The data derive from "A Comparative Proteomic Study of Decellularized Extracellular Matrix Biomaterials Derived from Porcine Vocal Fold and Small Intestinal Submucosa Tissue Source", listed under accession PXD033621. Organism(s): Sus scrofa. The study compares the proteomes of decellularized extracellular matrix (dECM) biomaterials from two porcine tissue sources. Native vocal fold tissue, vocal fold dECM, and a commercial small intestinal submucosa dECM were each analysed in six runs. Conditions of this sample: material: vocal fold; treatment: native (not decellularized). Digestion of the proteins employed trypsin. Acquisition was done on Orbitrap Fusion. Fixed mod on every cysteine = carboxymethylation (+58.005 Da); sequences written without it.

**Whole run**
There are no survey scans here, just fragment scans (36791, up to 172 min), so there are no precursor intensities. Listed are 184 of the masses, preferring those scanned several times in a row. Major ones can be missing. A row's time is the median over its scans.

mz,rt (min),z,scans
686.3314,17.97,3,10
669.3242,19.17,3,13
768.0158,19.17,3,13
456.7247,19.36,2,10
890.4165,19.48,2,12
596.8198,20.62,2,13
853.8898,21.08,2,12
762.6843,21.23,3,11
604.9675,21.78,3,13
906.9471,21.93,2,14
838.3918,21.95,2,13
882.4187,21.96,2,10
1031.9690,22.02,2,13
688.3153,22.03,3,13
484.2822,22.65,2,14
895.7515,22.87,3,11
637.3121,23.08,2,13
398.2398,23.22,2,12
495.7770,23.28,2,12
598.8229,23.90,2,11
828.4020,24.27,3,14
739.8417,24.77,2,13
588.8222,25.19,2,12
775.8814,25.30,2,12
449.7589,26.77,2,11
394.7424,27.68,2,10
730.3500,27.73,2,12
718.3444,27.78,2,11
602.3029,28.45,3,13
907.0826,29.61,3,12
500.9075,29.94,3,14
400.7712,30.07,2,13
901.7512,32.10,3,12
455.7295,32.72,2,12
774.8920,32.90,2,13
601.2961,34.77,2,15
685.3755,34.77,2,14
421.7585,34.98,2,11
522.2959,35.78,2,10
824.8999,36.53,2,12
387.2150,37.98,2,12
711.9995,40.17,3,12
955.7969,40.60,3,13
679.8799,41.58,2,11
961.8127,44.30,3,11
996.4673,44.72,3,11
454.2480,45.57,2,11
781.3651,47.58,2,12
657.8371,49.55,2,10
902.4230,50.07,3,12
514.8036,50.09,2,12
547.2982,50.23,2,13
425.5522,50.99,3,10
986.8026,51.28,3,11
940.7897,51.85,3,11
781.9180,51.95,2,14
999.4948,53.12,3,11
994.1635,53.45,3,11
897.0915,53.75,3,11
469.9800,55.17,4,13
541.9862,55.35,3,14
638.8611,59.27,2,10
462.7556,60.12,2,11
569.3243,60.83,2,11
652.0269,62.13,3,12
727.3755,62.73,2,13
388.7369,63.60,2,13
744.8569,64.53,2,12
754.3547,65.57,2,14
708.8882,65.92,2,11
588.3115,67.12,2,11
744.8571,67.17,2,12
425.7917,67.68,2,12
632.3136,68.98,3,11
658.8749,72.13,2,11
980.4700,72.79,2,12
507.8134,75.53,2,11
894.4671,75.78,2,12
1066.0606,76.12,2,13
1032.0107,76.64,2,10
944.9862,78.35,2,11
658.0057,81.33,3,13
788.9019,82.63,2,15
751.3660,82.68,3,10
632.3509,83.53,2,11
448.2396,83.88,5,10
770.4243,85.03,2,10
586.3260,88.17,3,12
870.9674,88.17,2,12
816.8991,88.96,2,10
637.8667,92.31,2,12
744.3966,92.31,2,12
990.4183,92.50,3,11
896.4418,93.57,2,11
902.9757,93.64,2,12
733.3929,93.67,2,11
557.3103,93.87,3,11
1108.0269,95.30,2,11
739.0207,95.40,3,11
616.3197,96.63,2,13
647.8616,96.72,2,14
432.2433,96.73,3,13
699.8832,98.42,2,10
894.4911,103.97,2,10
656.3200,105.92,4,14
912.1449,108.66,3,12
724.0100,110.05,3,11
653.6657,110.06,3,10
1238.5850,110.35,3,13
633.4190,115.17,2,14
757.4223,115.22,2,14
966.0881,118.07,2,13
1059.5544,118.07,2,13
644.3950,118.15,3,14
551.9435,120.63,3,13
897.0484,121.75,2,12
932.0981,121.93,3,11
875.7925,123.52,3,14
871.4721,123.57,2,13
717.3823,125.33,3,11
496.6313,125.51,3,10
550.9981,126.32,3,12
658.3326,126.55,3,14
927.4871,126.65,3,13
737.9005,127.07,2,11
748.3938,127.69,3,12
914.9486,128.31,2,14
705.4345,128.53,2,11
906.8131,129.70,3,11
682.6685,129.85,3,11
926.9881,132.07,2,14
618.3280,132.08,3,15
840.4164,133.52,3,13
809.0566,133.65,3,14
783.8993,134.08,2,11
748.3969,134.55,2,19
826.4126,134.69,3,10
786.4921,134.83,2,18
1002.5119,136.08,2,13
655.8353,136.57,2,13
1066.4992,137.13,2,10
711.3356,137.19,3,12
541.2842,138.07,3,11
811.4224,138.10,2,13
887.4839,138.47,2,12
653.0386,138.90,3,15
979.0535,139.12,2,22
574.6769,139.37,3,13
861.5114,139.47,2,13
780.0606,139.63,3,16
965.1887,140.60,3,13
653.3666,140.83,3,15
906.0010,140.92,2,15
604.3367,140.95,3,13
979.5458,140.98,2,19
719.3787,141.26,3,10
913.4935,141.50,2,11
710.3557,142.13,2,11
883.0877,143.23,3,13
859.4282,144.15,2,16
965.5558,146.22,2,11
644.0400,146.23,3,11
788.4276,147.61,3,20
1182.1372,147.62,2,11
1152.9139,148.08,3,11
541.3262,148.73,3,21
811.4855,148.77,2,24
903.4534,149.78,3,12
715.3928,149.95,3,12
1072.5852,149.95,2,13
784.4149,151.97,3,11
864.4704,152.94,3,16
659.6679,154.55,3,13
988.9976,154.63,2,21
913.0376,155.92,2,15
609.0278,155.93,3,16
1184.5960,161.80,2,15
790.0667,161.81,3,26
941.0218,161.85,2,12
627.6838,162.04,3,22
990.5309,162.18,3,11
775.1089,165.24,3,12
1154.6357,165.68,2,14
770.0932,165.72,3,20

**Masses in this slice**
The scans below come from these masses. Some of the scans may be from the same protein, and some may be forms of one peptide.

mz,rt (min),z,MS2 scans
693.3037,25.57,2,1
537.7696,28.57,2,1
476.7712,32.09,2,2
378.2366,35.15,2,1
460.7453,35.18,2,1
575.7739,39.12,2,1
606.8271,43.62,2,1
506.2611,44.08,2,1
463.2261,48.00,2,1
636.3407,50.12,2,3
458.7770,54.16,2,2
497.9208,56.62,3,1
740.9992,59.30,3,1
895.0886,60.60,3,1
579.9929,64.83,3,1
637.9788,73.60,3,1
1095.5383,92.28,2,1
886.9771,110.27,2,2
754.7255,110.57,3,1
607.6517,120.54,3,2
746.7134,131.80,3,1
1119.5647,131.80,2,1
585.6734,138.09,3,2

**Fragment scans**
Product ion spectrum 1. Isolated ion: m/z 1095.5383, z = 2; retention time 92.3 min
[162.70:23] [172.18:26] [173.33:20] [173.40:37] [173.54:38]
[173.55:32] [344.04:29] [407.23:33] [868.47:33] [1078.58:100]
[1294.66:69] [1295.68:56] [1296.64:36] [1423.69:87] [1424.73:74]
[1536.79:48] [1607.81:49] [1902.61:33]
Fragment assignments:
407.23 y3
1078.58 y9
1294.66 y11
1423.69 y12
1536.79 y13
1607.81 y14
Proposed peptides:
- YGQSFALESEPIVAQYPYK [90%]
Protein: Titin (A0A480SN35)

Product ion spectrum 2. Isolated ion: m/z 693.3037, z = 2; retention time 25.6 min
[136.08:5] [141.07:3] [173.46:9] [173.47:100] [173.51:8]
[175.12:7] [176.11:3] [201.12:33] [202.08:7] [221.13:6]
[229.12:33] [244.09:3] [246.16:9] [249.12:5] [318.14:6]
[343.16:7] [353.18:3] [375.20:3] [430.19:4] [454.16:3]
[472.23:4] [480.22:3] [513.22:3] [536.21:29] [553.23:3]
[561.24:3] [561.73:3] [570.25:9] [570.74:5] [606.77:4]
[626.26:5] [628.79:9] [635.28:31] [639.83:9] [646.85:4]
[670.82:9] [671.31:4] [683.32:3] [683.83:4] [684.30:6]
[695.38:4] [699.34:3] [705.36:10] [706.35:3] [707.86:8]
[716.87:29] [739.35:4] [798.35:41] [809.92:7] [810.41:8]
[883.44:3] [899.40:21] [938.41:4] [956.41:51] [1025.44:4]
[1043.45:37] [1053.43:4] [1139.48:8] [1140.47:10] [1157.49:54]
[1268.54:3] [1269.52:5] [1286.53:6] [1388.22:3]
Fragment assignments:
175.12 y1
246.16 y2
375.20 y3
536.21 y4
635.28 y5
798.35 y6
899.40 y7
956.41 y8
1043.45 y9
1157.49 y10
1286.53 y11
229.12 b2
343.16 b3
430.19 b4
938.41 y8-H2O
1025.44 y9-H2O
513.22 y9-H2O^2
1139.48 y10-H2O
570.74 y10-NH3^2
1268.54 y11-H2O
1269.52 y11-NH3
570.25 b6-H2O
201.12 a2
684.30 prec-H2O^2
202.08 int(NS)
244.09 int(EN)
136.08 immonium Y
1140.47 y10-H2O isotope
Proposed peptides:
- VENSGTYVCEAR [99%]
Protein: Titin (A0A480SN35)

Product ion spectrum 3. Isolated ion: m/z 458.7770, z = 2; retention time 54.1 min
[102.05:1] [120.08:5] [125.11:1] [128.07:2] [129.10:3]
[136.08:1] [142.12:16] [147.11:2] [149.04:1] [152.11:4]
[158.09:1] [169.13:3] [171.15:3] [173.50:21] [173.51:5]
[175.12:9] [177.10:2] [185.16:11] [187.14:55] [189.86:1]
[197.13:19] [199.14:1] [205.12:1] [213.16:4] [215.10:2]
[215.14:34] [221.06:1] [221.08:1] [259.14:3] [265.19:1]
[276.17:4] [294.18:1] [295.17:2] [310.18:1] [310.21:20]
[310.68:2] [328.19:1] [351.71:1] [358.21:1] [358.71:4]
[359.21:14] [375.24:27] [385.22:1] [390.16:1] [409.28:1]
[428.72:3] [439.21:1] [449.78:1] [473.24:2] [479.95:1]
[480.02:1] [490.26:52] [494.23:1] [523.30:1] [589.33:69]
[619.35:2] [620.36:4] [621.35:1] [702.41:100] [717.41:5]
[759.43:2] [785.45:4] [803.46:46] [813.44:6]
Fragment assignments:
175.12 y1
276.17 y2
375.24 y3
490.26 y4
589.33 y5
295.17 y5^2
702.41 y6
351.71 y6^2
803.46 y7
215.14 b2
158.09 y1-NH3
259.14 y2-NH3
358.21 y3-NH3
473.24 y4-NH3
785.45 y7-H2O
197.13 b2-H2O
310.21 b3-H2O
409.28 b4-H2O
187.14 a2
185.16 int(LV-CO)
213.16 int(LV)
215.10 int(VD)
328.19 int(LVD)
Proposed peptides:
- ITLVDVTR [99%]
Protein: Titin (A0A480SN35)

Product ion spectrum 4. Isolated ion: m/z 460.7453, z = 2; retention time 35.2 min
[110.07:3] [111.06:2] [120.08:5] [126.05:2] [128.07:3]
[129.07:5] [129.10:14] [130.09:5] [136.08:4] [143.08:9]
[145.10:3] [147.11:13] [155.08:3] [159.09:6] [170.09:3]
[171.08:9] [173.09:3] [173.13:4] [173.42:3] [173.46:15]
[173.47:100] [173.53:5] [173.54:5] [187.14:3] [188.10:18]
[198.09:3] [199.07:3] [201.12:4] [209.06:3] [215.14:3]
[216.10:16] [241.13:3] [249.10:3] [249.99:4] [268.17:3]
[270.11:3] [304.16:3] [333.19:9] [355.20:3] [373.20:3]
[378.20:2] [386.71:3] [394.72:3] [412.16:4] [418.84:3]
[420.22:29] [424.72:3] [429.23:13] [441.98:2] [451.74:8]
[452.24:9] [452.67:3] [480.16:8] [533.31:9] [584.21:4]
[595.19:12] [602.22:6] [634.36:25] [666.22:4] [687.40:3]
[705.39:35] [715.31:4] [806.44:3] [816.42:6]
Fragment assignments:
147.11 y1
333.19 y2
420.22 y3
533.31 y4
634.36 y5
705.39 y6
806.44 y7
216.10 b2
129.10 y1-H2O
130.09 y1-NH3
394.72 y7-H2O^2
198.09 b2-H2O
199.07 b2-NH3
270.11 b3-NH3
188.10 a2
451.74 prec-H2O^2
452.24 prec-NH3^2
159.09 immonium W
Proposed peptides:
- NTATISWK [99%]
Protein: Titin (A0A480SN35)

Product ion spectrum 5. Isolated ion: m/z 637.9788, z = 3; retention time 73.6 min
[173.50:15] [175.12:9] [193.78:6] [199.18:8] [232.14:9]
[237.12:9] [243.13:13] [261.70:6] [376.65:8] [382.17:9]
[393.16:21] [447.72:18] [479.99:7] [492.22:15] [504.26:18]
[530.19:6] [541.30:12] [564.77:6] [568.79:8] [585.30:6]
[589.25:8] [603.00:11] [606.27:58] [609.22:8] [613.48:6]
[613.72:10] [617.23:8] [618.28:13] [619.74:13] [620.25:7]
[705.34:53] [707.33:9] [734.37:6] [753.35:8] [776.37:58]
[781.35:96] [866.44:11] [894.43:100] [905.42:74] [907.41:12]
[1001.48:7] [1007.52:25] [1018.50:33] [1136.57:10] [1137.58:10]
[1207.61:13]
Fragment assignments:
175.12 y1
232.14 y2
393.16 y3
492.22 y4
606.27 y5
705.34 y6
776.37 y7
905.42 y8
1018.50 y9
618.28 b6
781.35 b7
894.43 b8
447.72 b8^2
1007.52 b9
504.26 b9^2
1136.57 b10
568.79 b10^2
1207.61 b11
589.25 y5-NH3
1001.48 y9-NH3
382.17 b7-H2O^2
753.35 a7
866.44 a8
243.13 int(IE)
1137.58 b10 isotope
Proposed peptides:
- RSDTGTYIIEAVNVCGR [99%]
Protein: Titin (A0A480SN35)

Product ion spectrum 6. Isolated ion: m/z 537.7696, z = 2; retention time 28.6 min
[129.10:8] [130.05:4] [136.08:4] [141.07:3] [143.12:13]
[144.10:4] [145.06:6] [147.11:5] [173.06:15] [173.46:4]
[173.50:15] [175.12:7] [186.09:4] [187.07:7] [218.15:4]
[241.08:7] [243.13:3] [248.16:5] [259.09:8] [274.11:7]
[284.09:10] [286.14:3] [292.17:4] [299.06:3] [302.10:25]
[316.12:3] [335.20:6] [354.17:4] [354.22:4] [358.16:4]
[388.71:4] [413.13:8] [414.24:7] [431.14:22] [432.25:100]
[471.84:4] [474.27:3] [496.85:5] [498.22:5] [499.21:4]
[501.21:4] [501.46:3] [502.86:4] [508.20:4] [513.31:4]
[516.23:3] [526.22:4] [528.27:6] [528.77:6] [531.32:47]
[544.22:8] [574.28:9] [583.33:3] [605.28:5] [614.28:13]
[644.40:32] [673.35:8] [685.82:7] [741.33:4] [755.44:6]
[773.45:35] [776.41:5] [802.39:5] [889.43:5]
Fragment assignments:
147.11 y1
248.16 y2
335.20 y3
432.25 y4
531.32 y5
644.40 y6
773.45 y7
173.06 b2
302.10 b3
431.14 b4
544.22 b5
129.10 y1-H2O
414.24 y4-H2O
513.31 y5-H2O
755.44 y7-H2O
284.09 b3-H2O
413.13 b4-H2O
526.22 b5-H2O
145.06 a2
274.11 a3
516.23 a5
528.77 prec-H2O^2
187.07 int(GE)
241.08 int(EE-H2O)
243.13 int(EI)
259.09 int(EE)
286.14 int(PST)
316.12 int(GEE)
Proposed peptides:
- DGEEIVPSTK [99%]
Protein: Titin (A0A480SN35)

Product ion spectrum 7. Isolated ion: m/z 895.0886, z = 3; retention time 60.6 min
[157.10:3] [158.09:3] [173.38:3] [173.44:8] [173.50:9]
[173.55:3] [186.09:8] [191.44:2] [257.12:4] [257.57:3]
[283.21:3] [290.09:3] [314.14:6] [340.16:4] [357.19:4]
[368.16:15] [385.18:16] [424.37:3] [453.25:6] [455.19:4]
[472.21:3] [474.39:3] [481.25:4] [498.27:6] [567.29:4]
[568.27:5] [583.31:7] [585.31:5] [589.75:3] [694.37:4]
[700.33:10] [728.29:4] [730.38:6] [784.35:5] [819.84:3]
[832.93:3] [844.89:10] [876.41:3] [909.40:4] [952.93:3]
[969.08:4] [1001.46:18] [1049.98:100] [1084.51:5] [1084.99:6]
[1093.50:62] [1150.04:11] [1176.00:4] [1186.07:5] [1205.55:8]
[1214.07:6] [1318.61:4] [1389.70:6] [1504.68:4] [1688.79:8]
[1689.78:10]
Fragment assignments:
1205.55 y10
1318.61 y11
1504.68 y13
1688.79 y15
844.89 y15^2
909.40 y16^2
952.93 y17^2
1001.46 y18^2
1093.50 y20^2
1150.04 y21^2
1214.07 y23^2
186.09 b2
257.12 b3
314.14 b4
385.18 b5
498.27 b6
585.31 b7
1049.98 b21^2
1084.51 y20-H2O^2
1084.99 y20-NH3^2
368.16 b5-NH3
481.25 b6-NH3
567.29 b7-H2O
568.27 b7-NH3
158.09 a2
357.19 a5
Proposed peptides:
- NAAGAISPPSEPSDAITCKDDIEAPR [99%]
Protein: Titin (A0A480SN35)

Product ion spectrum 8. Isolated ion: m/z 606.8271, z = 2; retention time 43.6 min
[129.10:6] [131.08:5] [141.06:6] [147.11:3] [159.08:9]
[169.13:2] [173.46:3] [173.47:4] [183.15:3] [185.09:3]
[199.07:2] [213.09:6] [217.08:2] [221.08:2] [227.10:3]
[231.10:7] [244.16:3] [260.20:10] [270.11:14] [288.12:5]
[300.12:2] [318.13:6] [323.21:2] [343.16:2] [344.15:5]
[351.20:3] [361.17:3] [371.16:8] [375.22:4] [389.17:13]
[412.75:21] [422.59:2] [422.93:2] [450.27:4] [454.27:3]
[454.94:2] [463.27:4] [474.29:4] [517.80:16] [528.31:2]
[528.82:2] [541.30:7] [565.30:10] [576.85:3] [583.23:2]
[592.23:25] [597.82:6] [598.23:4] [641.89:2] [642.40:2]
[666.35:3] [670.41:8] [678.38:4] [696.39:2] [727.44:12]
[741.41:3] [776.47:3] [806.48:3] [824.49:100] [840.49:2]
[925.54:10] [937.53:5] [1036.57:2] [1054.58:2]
Fragment assignments:
147.11 y1
260.20 y2
375.22 y3
474.29 y4
670.41 y6
727.44 y7
824.49 y8
412.75 y8^2
925.54 y9
463.27 y9^2
1054.58 y10
159.08 b2
288.12 b3
389.17 b4
129.10 y1-H2O
806.48 y8-H2O
454.27 y9-H2O^2
1036.57 y10-H2O
141.06 b2-H2O
270.11 b3-H2O
371.16 b4-H2O
131.08 a2
361.17 a4
597.82 prec-H2O^2
199.07 int(SE-H2O)
213.09 int(ET-H2O)
217.08 int(SE)
231.10 int(ET)
300.12 int(SET-H2O)
318.13 int(SET)
351.20 int(PGPV)
450.27 int(PGPVV)
565.30 int(PGPVVD)
Proposed peptides:
- ASETPGPVVDLK [99%]
Protein: Titin (A0A480SN35)

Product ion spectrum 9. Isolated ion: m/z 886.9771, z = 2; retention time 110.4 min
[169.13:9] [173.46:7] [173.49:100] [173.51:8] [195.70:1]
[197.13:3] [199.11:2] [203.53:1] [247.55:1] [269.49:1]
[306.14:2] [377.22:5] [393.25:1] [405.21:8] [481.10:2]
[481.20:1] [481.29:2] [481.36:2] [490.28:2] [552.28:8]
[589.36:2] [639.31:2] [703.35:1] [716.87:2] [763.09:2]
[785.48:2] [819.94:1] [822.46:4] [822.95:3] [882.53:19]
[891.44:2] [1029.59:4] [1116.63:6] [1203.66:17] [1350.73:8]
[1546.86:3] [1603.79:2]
Fragment assignments:
490.28 y4
589.36 y5
785.48 y7
882.53 y8
1029.59 y9
1116.63 y10
1203.66 y11
1350.73 y12
1546.86 y14
822.46 y15^2
891.44 b8
306.14 b3-H2O
405.21 b4-H2O
552.28 b5-H2O
639.31 b6-H2O
199.11 a2
393.25 int(PPVV)
Proposed peptides:
- EPPVFSSFPPVVETLK [99%]
Protein: Titin (A0A480SN35)

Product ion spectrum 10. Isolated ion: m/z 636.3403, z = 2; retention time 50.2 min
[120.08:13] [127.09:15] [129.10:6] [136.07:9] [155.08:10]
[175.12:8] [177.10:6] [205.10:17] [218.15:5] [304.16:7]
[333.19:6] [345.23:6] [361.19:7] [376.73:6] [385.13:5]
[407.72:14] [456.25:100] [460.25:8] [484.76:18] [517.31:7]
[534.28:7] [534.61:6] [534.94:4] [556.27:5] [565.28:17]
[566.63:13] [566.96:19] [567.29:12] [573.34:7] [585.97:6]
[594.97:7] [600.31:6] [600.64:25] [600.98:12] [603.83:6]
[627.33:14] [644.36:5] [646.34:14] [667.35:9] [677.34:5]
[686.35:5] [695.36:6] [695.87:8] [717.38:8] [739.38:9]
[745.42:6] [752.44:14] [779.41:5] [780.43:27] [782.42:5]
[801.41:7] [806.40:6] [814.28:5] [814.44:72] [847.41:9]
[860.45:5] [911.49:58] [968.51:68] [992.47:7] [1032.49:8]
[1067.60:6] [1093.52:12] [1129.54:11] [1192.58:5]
Fragment assignments:
175.12 y1
517.31 y4
646.34 y5
717.38 y6
814.44 y7
407.72 y7^2
911.49 y8
456.25 y8^2
968.51 y9
484.76 y9^2
205.10 b2
304.16 b3
361.19 b4
177.10 a2
333.19 a4
627.33 prec-H2O^2
127.09 int(GP-CO)
155.08 int(GP)
120.08 immonium F
Proposed peptides:
- FGVGPPAETIQR [99%]
Protein: Titin (A0A480SN35)

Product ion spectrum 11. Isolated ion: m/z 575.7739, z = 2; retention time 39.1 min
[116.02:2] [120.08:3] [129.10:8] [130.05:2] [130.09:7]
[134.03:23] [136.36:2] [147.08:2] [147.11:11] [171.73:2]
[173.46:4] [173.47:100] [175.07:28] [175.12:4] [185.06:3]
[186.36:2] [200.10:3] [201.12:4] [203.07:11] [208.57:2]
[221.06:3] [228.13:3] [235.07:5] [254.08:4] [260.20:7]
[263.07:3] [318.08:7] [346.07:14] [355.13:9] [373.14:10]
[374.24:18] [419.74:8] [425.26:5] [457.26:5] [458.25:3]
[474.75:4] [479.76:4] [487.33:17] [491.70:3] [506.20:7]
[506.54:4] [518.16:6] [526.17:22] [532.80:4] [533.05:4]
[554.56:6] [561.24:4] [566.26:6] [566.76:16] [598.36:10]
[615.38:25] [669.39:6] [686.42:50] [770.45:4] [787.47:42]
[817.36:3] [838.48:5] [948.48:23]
Fragment assignments:
147.11 y1
260.20 y2
374.24 y3
487.33 y4
615.38 y5
686.42 y6
787.47 y7
948.48 y8
474.75 y8^2
203.07 b2
129.10 y1-H2O
130.09 y1-NH3
598.36 y5-NH3
669.39 y6-NH3
770.45 y7-NH3
185.06 b2-H2O
346.07 b3-H2O
518.16 b5-H2O
175.07 a2
200.10 int(AQ)
228.13 int(LN)
235.07 int(CT-CO)
263.07 int(CT)
Proposed peptides:
- DSCTAQLNIK [99%]
Protein: Titin (A0A480SN35)

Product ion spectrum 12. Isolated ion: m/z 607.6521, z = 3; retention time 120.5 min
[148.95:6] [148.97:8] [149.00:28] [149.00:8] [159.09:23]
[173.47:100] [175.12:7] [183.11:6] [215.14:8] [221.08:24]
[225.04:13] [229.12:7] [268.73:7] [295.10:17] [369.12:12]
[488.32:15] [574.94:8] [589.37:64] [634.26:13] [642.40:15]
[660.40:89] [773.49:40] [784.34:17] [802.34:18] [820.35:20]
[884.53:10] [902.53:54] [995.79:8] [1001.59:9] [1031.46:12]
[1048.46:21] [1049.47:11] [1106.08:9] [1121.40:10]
Fragment assignments:
175.12 y1
488.32 y4
589.37 y5
660.40 y6
773.49 y7
902.53 y8
1001.59 y9
634.26 b6
820.35 b7
1048.46 b9
642.40 y6-H2O
884.53 y8-H2O
802.34 b7-H2O
229.12 int(VE)
159.09 immonium W
Proposed peptides:
- QTDSTTWVELATTVIR [99%]
Protein: Titin (A0A480SN35)

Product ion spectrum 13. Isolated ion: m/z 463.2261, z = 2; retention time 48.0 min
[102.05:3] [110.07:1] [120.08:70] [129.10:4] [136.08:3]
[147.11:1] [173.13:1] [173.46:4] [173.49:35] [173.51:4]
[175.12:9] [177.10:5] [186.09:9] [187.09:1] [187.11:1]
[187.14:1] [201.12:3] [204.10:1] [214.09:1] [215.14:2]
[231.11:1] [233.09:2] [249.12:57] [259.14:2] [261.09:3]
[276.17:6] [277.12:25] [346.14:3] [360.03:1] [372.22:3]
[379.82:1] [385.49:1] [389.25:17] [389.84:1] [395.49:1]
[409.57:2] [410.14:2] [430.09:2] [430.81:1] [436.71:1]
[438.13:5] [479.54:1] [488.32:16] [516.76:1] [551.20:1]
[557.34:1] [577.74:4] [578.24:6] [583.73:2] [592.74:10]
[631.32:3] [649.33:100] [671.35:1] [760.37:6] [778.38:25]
Fragment assignments:
175.12 y1
276.17 y2
389.25 y3
488.32 y4
649.33 y5
778.38 y6
277.12 b2
438.13 b3
259.14 y2-NH3
372.22 y3-NH3
631.32 y5-H2O
760.37 y6-H2O
249.12 a2
410.14 a3
187.14 int(LT-CO)
215.14 int(LT)
233.09 int(CV-CO)
261.09 int(CV)
102.05 immonium E
120.08 immonium F
Proposed peptides:
- FECVLTR [99%]
Protein: Titin (A0A480SN35)

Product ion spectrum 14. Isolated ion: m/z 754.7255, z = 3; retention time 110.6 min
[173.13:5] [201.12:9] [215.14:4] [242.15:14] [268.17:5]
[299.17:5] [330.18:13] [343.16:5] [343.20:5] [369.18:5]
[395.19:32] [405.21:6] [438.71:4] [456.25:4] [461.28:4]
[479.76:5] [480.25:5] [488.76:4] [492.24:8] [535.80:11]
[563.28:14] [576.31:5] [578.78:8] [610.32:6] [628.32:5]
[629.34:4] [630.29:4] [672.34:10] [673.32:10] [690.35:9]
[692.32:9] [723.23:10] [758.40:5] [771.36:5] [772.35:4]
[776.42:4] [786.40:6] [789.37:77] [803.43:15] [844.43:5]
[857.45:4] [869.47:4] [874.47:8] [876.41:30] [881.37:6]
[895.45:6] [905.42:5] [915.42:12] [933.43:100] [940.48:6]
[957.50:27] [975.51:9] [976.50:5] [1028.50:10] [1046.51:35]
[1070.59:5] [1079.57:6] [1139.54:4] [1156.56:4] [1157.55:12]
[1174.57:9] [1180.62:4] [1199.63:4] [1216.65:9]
Fragment assignments:
405.21 y4
492.24 y5
563.28 y6
692.32 y7
789.37 y8
395.19 y8^2
876.41 y9
438.71 y9^2
933.43 y10
1046.51 y11
1174.57 y12
201.12 b2
461.28 b4
576.31 b5
690.35 b6
803.43 b7
874.47 b8
975.51 b9
1216.65 b11
771.36 y8-H2O
772.35 y8-NH3
915.42 y10-H2O
1028.50 y11-H2O
1156.56 y12-H2O
1157.55 y12-NH3
578.78 y12-H2O^2
330.18 b3-H2O
672.34 b6-H2O
673.32 b6-NH3
786.40 b7-NH3
957.50 b9-H2O
1070.59 b10-H2O
1199.63 b11-NH3
173.13 a2
215.14 int(TL)
242.15 int(LQ)
299.17 int(NIA)
343.16 int(IDN)
456.25 int(IDNI)
Proposed peptides:
- ISFIDNIATLQLGSPEASNSGK [99%]
Protein: Titin (A0A480SN35)

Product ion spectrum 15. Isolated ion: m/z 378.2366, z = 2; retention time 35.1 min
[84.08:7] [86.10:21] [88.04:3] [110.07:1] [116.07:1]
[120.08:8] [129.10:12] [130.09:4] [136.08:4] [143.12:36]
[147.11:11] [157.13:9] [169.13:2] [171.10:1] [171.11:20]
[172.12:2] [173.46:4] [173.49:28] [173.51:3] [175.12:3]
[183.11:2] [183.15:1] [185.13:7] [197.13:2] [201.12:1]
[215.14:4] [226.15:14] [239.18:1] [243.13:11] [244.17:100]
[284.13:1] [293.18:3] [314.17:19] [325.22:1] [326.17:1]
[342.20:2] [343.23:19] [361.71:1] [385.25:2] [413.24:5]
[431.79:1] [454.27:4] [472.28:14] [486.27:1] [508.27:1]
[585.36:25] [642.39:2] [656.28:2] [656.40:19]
Fragment assignments:
147.11 y1
244.17 y2
343.23 y3
472.28 y4
585.36 y5
293.18 y5^2
656.40 y6
171.11 b2
413.24 b4
129.10 y1-H2O
130.09 y1-NH3
226.15 y2-H2O
325.22 y3-H2O
454.27 y4-H2O
143.12 a2
385.25 a4
157.13 int(AI-CO)
169.13 int(VP-CO)
185.13 int(AI)
197.13 int(VP)
215.14 int(IE-CO)
243.13 int(IE)
314.17 int(AIE)
326.17 int(EVP)
342.20 int(IEV)
84.08 immonium K-NH3
86.10 immonium L/I
172.12 b2 isotope
Proposed peptides:
- VAIEVPK [99%]
Protein: Titin (A0A480SN35)

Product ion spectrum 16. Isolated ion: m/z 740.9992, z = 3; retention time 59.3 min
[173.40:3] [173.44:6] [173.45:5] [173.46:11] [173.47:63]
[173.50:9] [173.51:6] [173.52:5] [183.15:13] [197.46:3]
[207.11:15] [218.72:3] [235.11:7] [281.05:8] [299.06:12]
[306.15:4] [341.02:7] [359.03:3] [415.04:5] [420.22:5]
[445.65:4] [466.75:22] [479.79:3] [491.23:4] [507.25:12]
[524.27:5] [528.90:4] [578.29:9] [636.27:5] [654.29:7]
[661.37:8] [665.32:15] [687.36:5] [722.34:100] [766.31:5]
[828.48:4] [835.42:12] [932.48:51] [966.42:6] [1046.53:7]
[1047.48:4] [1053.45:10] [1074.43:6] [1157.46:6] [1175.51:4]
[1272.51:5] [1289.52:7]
Fragment assignments:
420.22 y4
507.25 y5
578.29 y6
665.32 y7
722.34 y8
835.42 y9
932.48 y10
466.75 y10^2
1046.53 y11
235.11 b2
306.15 b3
491.23 b5
654.29 b6
1074.43 b10
1289.52 b12
636.27 b6-H2O
1157.46 b11-H2O
1272.51 b12-NH3
207.11 a2
Proposed peptides:
- SFAGQYSCTATNPIGSASSSAR [99%]
Protein: Titin (A0A480SN35)

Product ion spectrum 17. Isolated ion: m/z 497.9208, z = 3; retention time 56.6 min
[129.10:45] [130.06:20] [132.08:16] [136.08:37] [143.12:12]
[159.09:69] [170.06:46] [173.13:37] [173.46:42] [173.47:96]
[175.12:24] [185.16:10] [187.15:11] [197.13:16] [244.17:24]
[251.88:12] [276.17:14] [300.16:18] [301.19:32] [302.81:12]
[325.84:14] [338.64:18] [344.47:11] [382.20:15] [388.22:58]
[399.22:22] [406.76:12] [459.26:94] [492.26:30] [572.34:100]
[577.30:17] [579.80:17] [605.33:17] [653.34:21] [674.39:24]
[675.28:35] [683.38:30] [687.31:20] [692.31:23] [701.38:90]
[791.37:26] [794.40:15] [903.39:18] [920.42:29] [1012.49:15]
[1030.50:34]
Fragment assignments:
244.17 y2
301.19 y3
388.22 y4
459.26 y5
572.34 y6
701.38 y7
1030.50 y10
579.80 y11^2
653.34 y12^2
692.31 b5
791.37 b6
920.42 b7
129.10 y1-H2O
683.38 y7-H2O
1012.49 y10-H2O
675.28 b5-NH3
903.39 b7-NH3
159.09 immonium W
Proposed peptides:
- WFKDDVELASGPK [99%]
Protein: Titin (A0A480SN35)

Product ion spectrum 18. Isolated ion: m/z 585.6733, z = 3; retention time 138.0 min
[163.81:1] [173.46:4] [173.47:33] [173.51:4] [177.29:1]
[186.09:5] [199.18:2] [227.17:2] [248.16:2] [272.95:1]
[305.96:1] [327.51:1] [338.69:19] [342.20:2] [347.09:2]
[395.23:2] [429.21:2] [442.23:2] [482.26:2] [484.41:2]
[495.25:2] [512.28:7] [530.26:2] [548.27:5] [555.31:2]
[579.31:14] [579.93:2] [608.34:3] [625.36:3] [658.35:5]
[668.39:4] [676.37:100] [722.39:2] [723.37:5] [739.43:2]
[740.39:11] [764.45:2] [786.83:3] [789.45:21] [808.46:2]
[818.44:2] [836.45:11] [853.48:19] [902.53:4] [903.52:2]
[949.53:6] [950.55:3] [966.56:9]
Fragment assignments:
248.16 y2
395.23 y3
482.26 y4
579.31 y5
676.37 y6
338.69 y6^2
789.45 y7
902.53 y8
186.09 b2
512.28 b5
625.36 b6
740.39 b7
853.48 b8
966.56 b9
658.35 y6-H2O
495.25 b5-NH3
608.34 b6-NH3
722.39 b7-H2O
723.37 b7-NH3
836.45 b8-NH3
949.53 b9-NH3
199.18 int(LI-CO)
227.17 int(LI)
342.20 int(LDL)
429.21 int(PPSF)
442.23 int(NVLD)
530.26 int(PPSFT)
Proposed peptides:
- ANINVLDLIIPPSFTK [99%]
Protein: Titin (A0A480SN35)

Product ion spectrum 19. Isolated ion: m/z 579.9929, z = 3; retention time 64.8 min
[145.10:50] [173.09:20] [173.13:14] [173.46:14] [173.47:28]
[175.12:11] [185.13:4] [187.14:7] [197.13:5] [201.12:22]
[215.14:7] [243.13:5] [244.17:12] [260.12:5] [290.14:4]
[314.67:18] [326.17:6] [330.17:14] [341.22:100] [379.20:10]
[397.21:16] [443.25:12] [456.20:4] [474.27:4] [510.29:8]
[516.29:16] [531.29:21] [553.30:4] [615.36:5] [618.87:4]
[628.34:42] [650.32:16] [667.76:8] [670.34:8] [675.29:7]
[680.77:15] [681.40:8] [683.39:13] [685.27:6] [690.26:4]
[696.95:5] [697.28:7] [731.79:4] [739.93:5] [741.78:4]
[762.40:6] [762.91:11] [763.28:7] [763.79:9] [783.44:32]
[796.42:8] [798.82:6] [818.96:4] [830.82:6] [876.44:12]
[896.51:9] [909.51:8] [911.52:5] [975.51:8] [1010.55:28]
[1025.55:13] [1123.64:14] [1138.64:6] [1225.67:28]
Fragment assignments:
244.17 y2
341.22 y3
553.30 y5
681.40 y6
796.42 y7
909.51 y8
1010.55 y9
1123.64 y10
618.87 y11^2
683.39 y12^2
739.93 y13^2
783.44 y14^2
818.96 y15^2
173.09 b2
260.12 b3
145.10 a2
330.17 int(SIE)
443.25 int(SIEI)
Proposed peptides:
- TASIEIITLDKPDPPK [99%]
Protein: Titin (A0A480SN35)

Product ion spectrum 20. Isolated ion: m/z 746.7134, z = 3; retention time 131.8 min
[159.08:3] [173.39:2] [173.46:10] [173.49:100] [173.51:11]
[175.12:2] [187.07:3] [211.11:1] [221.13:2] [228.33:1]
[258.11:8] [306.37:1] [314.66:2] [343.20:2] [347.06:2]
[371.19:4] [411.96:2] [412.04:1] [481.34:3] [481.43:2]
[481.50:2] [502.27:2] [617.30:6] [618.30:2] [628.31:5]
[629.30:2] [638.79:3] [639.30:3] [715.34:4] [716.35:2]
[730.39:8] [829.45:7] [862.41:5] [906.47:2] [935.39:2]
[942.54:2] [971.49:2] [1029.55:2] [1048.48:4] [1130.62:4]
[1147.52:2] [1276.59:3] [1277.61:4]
Fragment assignments:
175.12 y1
502.27 y4
617.30 y5
730.39 y6
829.45 y7
942.54 y8
1130.62 y10
187.07 b2
258.11 b3
371.19 b4
159.08 a2
343.20 a4
Proposed peptides:
- DAAIIDSTSSFTSLVLDNVNR [99%]
Protein: Titin (A0A480SN35)

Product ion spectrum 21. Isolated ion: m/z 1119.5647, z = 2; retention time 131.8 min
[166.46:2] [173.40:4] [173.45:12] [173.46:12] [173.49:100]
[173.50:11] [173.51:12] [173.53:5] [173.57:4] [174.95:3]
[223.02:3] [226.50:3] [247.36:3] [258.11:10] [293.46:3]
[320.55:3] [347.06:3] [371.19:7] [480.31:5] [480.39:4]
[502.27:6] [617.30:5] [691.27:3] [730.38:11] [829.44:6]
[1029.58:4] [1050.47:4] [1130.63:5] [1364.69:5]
Same neutral mass as scan 20, at another charge and at about the same time. Recurring here: scan 20's b3, b4, y4, y5, y6, y7 and y10.
Fragment assignments:
502.27 y4
617.30 y5
730.38 y6
829.44 y7
1029.58 y9
1130.63 y10
1364.69 y12
258.11 b3
371.19 b4
Proposed peptides:
- DAAIIDSTSSFTSLVLDNVNR [90%]
Protein: Titin (A0A480SN35)

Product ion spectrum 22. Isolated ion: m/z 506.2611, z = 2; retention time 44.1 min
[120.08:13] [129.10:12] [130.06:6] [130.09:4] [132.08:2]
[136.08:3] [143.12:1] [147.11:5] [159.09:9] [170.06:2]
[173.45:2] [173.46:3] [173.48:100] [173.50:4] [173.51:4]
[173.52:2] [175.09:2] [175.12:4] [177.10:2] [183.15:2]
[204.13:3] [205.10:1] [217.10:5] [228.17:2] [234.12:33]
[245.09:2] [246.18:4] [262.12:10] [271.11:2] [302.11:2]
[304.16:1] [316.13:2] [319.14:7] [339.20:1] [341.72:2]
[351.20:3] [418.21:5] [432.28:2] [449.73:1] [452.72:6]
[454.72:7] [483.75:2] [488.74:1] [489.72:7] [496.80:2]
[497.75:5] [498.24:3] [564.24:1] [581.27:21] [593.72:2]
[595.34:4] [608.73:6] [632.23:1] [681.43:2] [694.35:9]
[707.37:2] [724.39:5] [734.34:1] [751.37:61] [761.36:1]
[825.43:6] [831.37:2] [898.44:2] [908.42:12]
Fragment assignments:
147.11 y1
246.18 y2
432.28 y4
595.34 y5
724.39 y6
825.43 y7
129.10 y1-H2O
130.09 y1-NH3
228.17 y2-H2O
497.75 prec-NH3^2
136.08 immonium Y
159.09 immonium W
Proposed peptides:
- WTEYSVVK [90%]
Protein: Titin (A0A480SN35)
Apparently also in the isolation window: NFGLYNER, 2+, precursor 506.75. Ions: y1 175.12, b2 262.12, y2 304.16, b3 319.14, y3 418.21, y4 581.27, y5 694.35, y6 751.37, y7 898.44

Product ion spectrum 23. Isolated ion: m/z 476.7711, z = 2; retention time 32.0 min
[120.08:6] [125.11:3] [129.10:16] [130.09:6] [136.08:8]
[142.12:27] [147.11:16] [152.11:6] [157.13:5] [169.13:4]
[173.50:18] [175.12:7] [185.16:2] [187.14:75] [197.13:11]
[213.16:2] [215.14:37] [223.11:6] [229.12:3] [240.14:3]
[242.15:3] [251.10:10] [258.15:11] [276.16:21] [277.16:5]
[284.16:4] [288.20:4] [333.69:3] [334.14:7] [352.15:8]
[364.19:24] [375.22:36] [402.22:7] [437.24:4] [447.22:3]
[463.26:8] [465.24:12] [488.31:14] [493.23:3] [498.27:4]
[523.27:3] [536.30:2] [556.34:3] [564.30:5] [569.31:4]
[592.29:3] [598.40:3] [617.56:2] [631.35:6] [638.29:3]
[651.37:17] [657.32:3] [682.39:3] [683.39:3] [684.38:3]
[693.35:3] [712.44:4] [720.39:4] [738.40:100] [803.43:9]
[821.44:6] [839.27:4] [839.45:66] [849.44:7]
Fragment assignments:
147.11 y1
276.16 y2
375.22 y3
488.31 y4
651.37 y5
738.40 y6
839.45 y7
215.14 b2
465.24 b4
129.10 y1-H2O
130.09 y1-NH3
258.15 y2-H2O
720.39 y6-H2O
821.44 y7-H2O
197.13 b2-H2O
284.16 b3-H2O
447.22 b4-H2O
187.14 a2
437.24 a4
185.16 int(IV-CO)
213.16 int(IV)
223.11 int(SY-CO)
229.12 int(VE)
251.10 int(SY)
277.16 int(YI)
334.14 int(TSY-H2O)
352.15 int(TSY)
364.19 int(SYI)
463.26 int(SYIV)
136.08 immonium Y
Proposed peptides:
- ITSYIVEK [99%]
Protein: Titin (A0A480SN35)

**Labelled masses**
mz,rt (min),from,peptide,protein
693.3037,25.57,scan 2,VENSGTYVCEAR,Titin (A0A480SN35)
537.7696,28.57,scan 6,DGEEIVPSTK,Titin (A0A480SN35)
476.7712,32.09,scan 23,ITSYIVEK,Titin (A0A480SN35)
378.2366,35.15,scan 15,VAIEVPK,Titin (A0A480SN35)
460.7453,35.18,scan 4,NTATISWK,Titin (A0A480SN35)
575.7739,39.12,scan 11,DSCTAQLNIK,Titin (A0A480SN35)
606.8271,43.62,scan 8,ASETPGPVVDLK,Titin (A0A480SN35)
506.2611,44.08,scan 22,WTEYSVVK,Titin (A0A480SN35)
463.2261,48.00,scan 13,FECVLTR,Titin (A0A480SN35)
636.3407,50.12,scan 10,FGVGPPAETIQR,Titin (A0A480SN35)
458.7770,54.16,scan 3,ITLVDVTR,Titin (A0A480SN35)
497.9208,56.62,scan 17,WFKDDVELASGPK,Titin (A0A480SN35)
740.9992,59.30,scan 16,SFAGQYSCTATNPIGSASSSAR,Titin (A0A480SN35)
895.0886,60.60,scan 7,NAAGAISPPSEPSDAITCKDDIEAPR,Titin (A0A480SN35)
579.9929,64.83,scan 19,TASIEIITLDKPDPPK,Titin (A0A480SN35)
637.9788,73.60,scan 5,RSDTGTYIIEAVNVCGR,Titin (A0A480SN35)
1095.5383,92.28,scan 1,YGQSFALESEPIVAQYPYK,Titin (A0A480SN35)
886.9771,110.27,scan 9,EPPVFSSFPPVVETLK,Titin (A0A480SN35)
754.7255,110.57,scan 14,ISFIDNIATLQLGSPEASNSGK,Titin (A0A480SN35)
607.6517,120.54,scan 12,QTDSTTWVELATTVIR,Titin (A0A480SN35)
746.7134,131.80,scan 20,DAAIIDSTSSFTSLVLDNVNR,Titin (A0A480SN35)
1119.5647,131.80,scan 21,DAAIIDSTSSFTSLVLDNVNR,Titin (A0A480SN35)
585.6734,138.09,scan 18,ANINVLDLIIPPSFTK,Titin (A0A480SN35)

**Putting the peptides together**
- Scans 1, 2, 3, 4, 5, 6, 7, 8, 9, 10, 11, 12, 13, 14, 15, 16, 17, 18, 19, 20, 21, 22 and 23: 22 peptides of Titin (A0A480SN35). These scans cover residues 131-146, 393-404, 830-842, 982-997, 2067-2088, 3589-3610, 3701-3710, 5041-5047, 6280-6286, 6472-6481, 8530-8546, 10766-10777, 13622-13629, 14655-14666, 15361-15368, 15975-15990, 16163-16170, 16210-16235, 16830-16837, 17760-17780, 18087-18102 and 18178-18196 of its 28113 residues.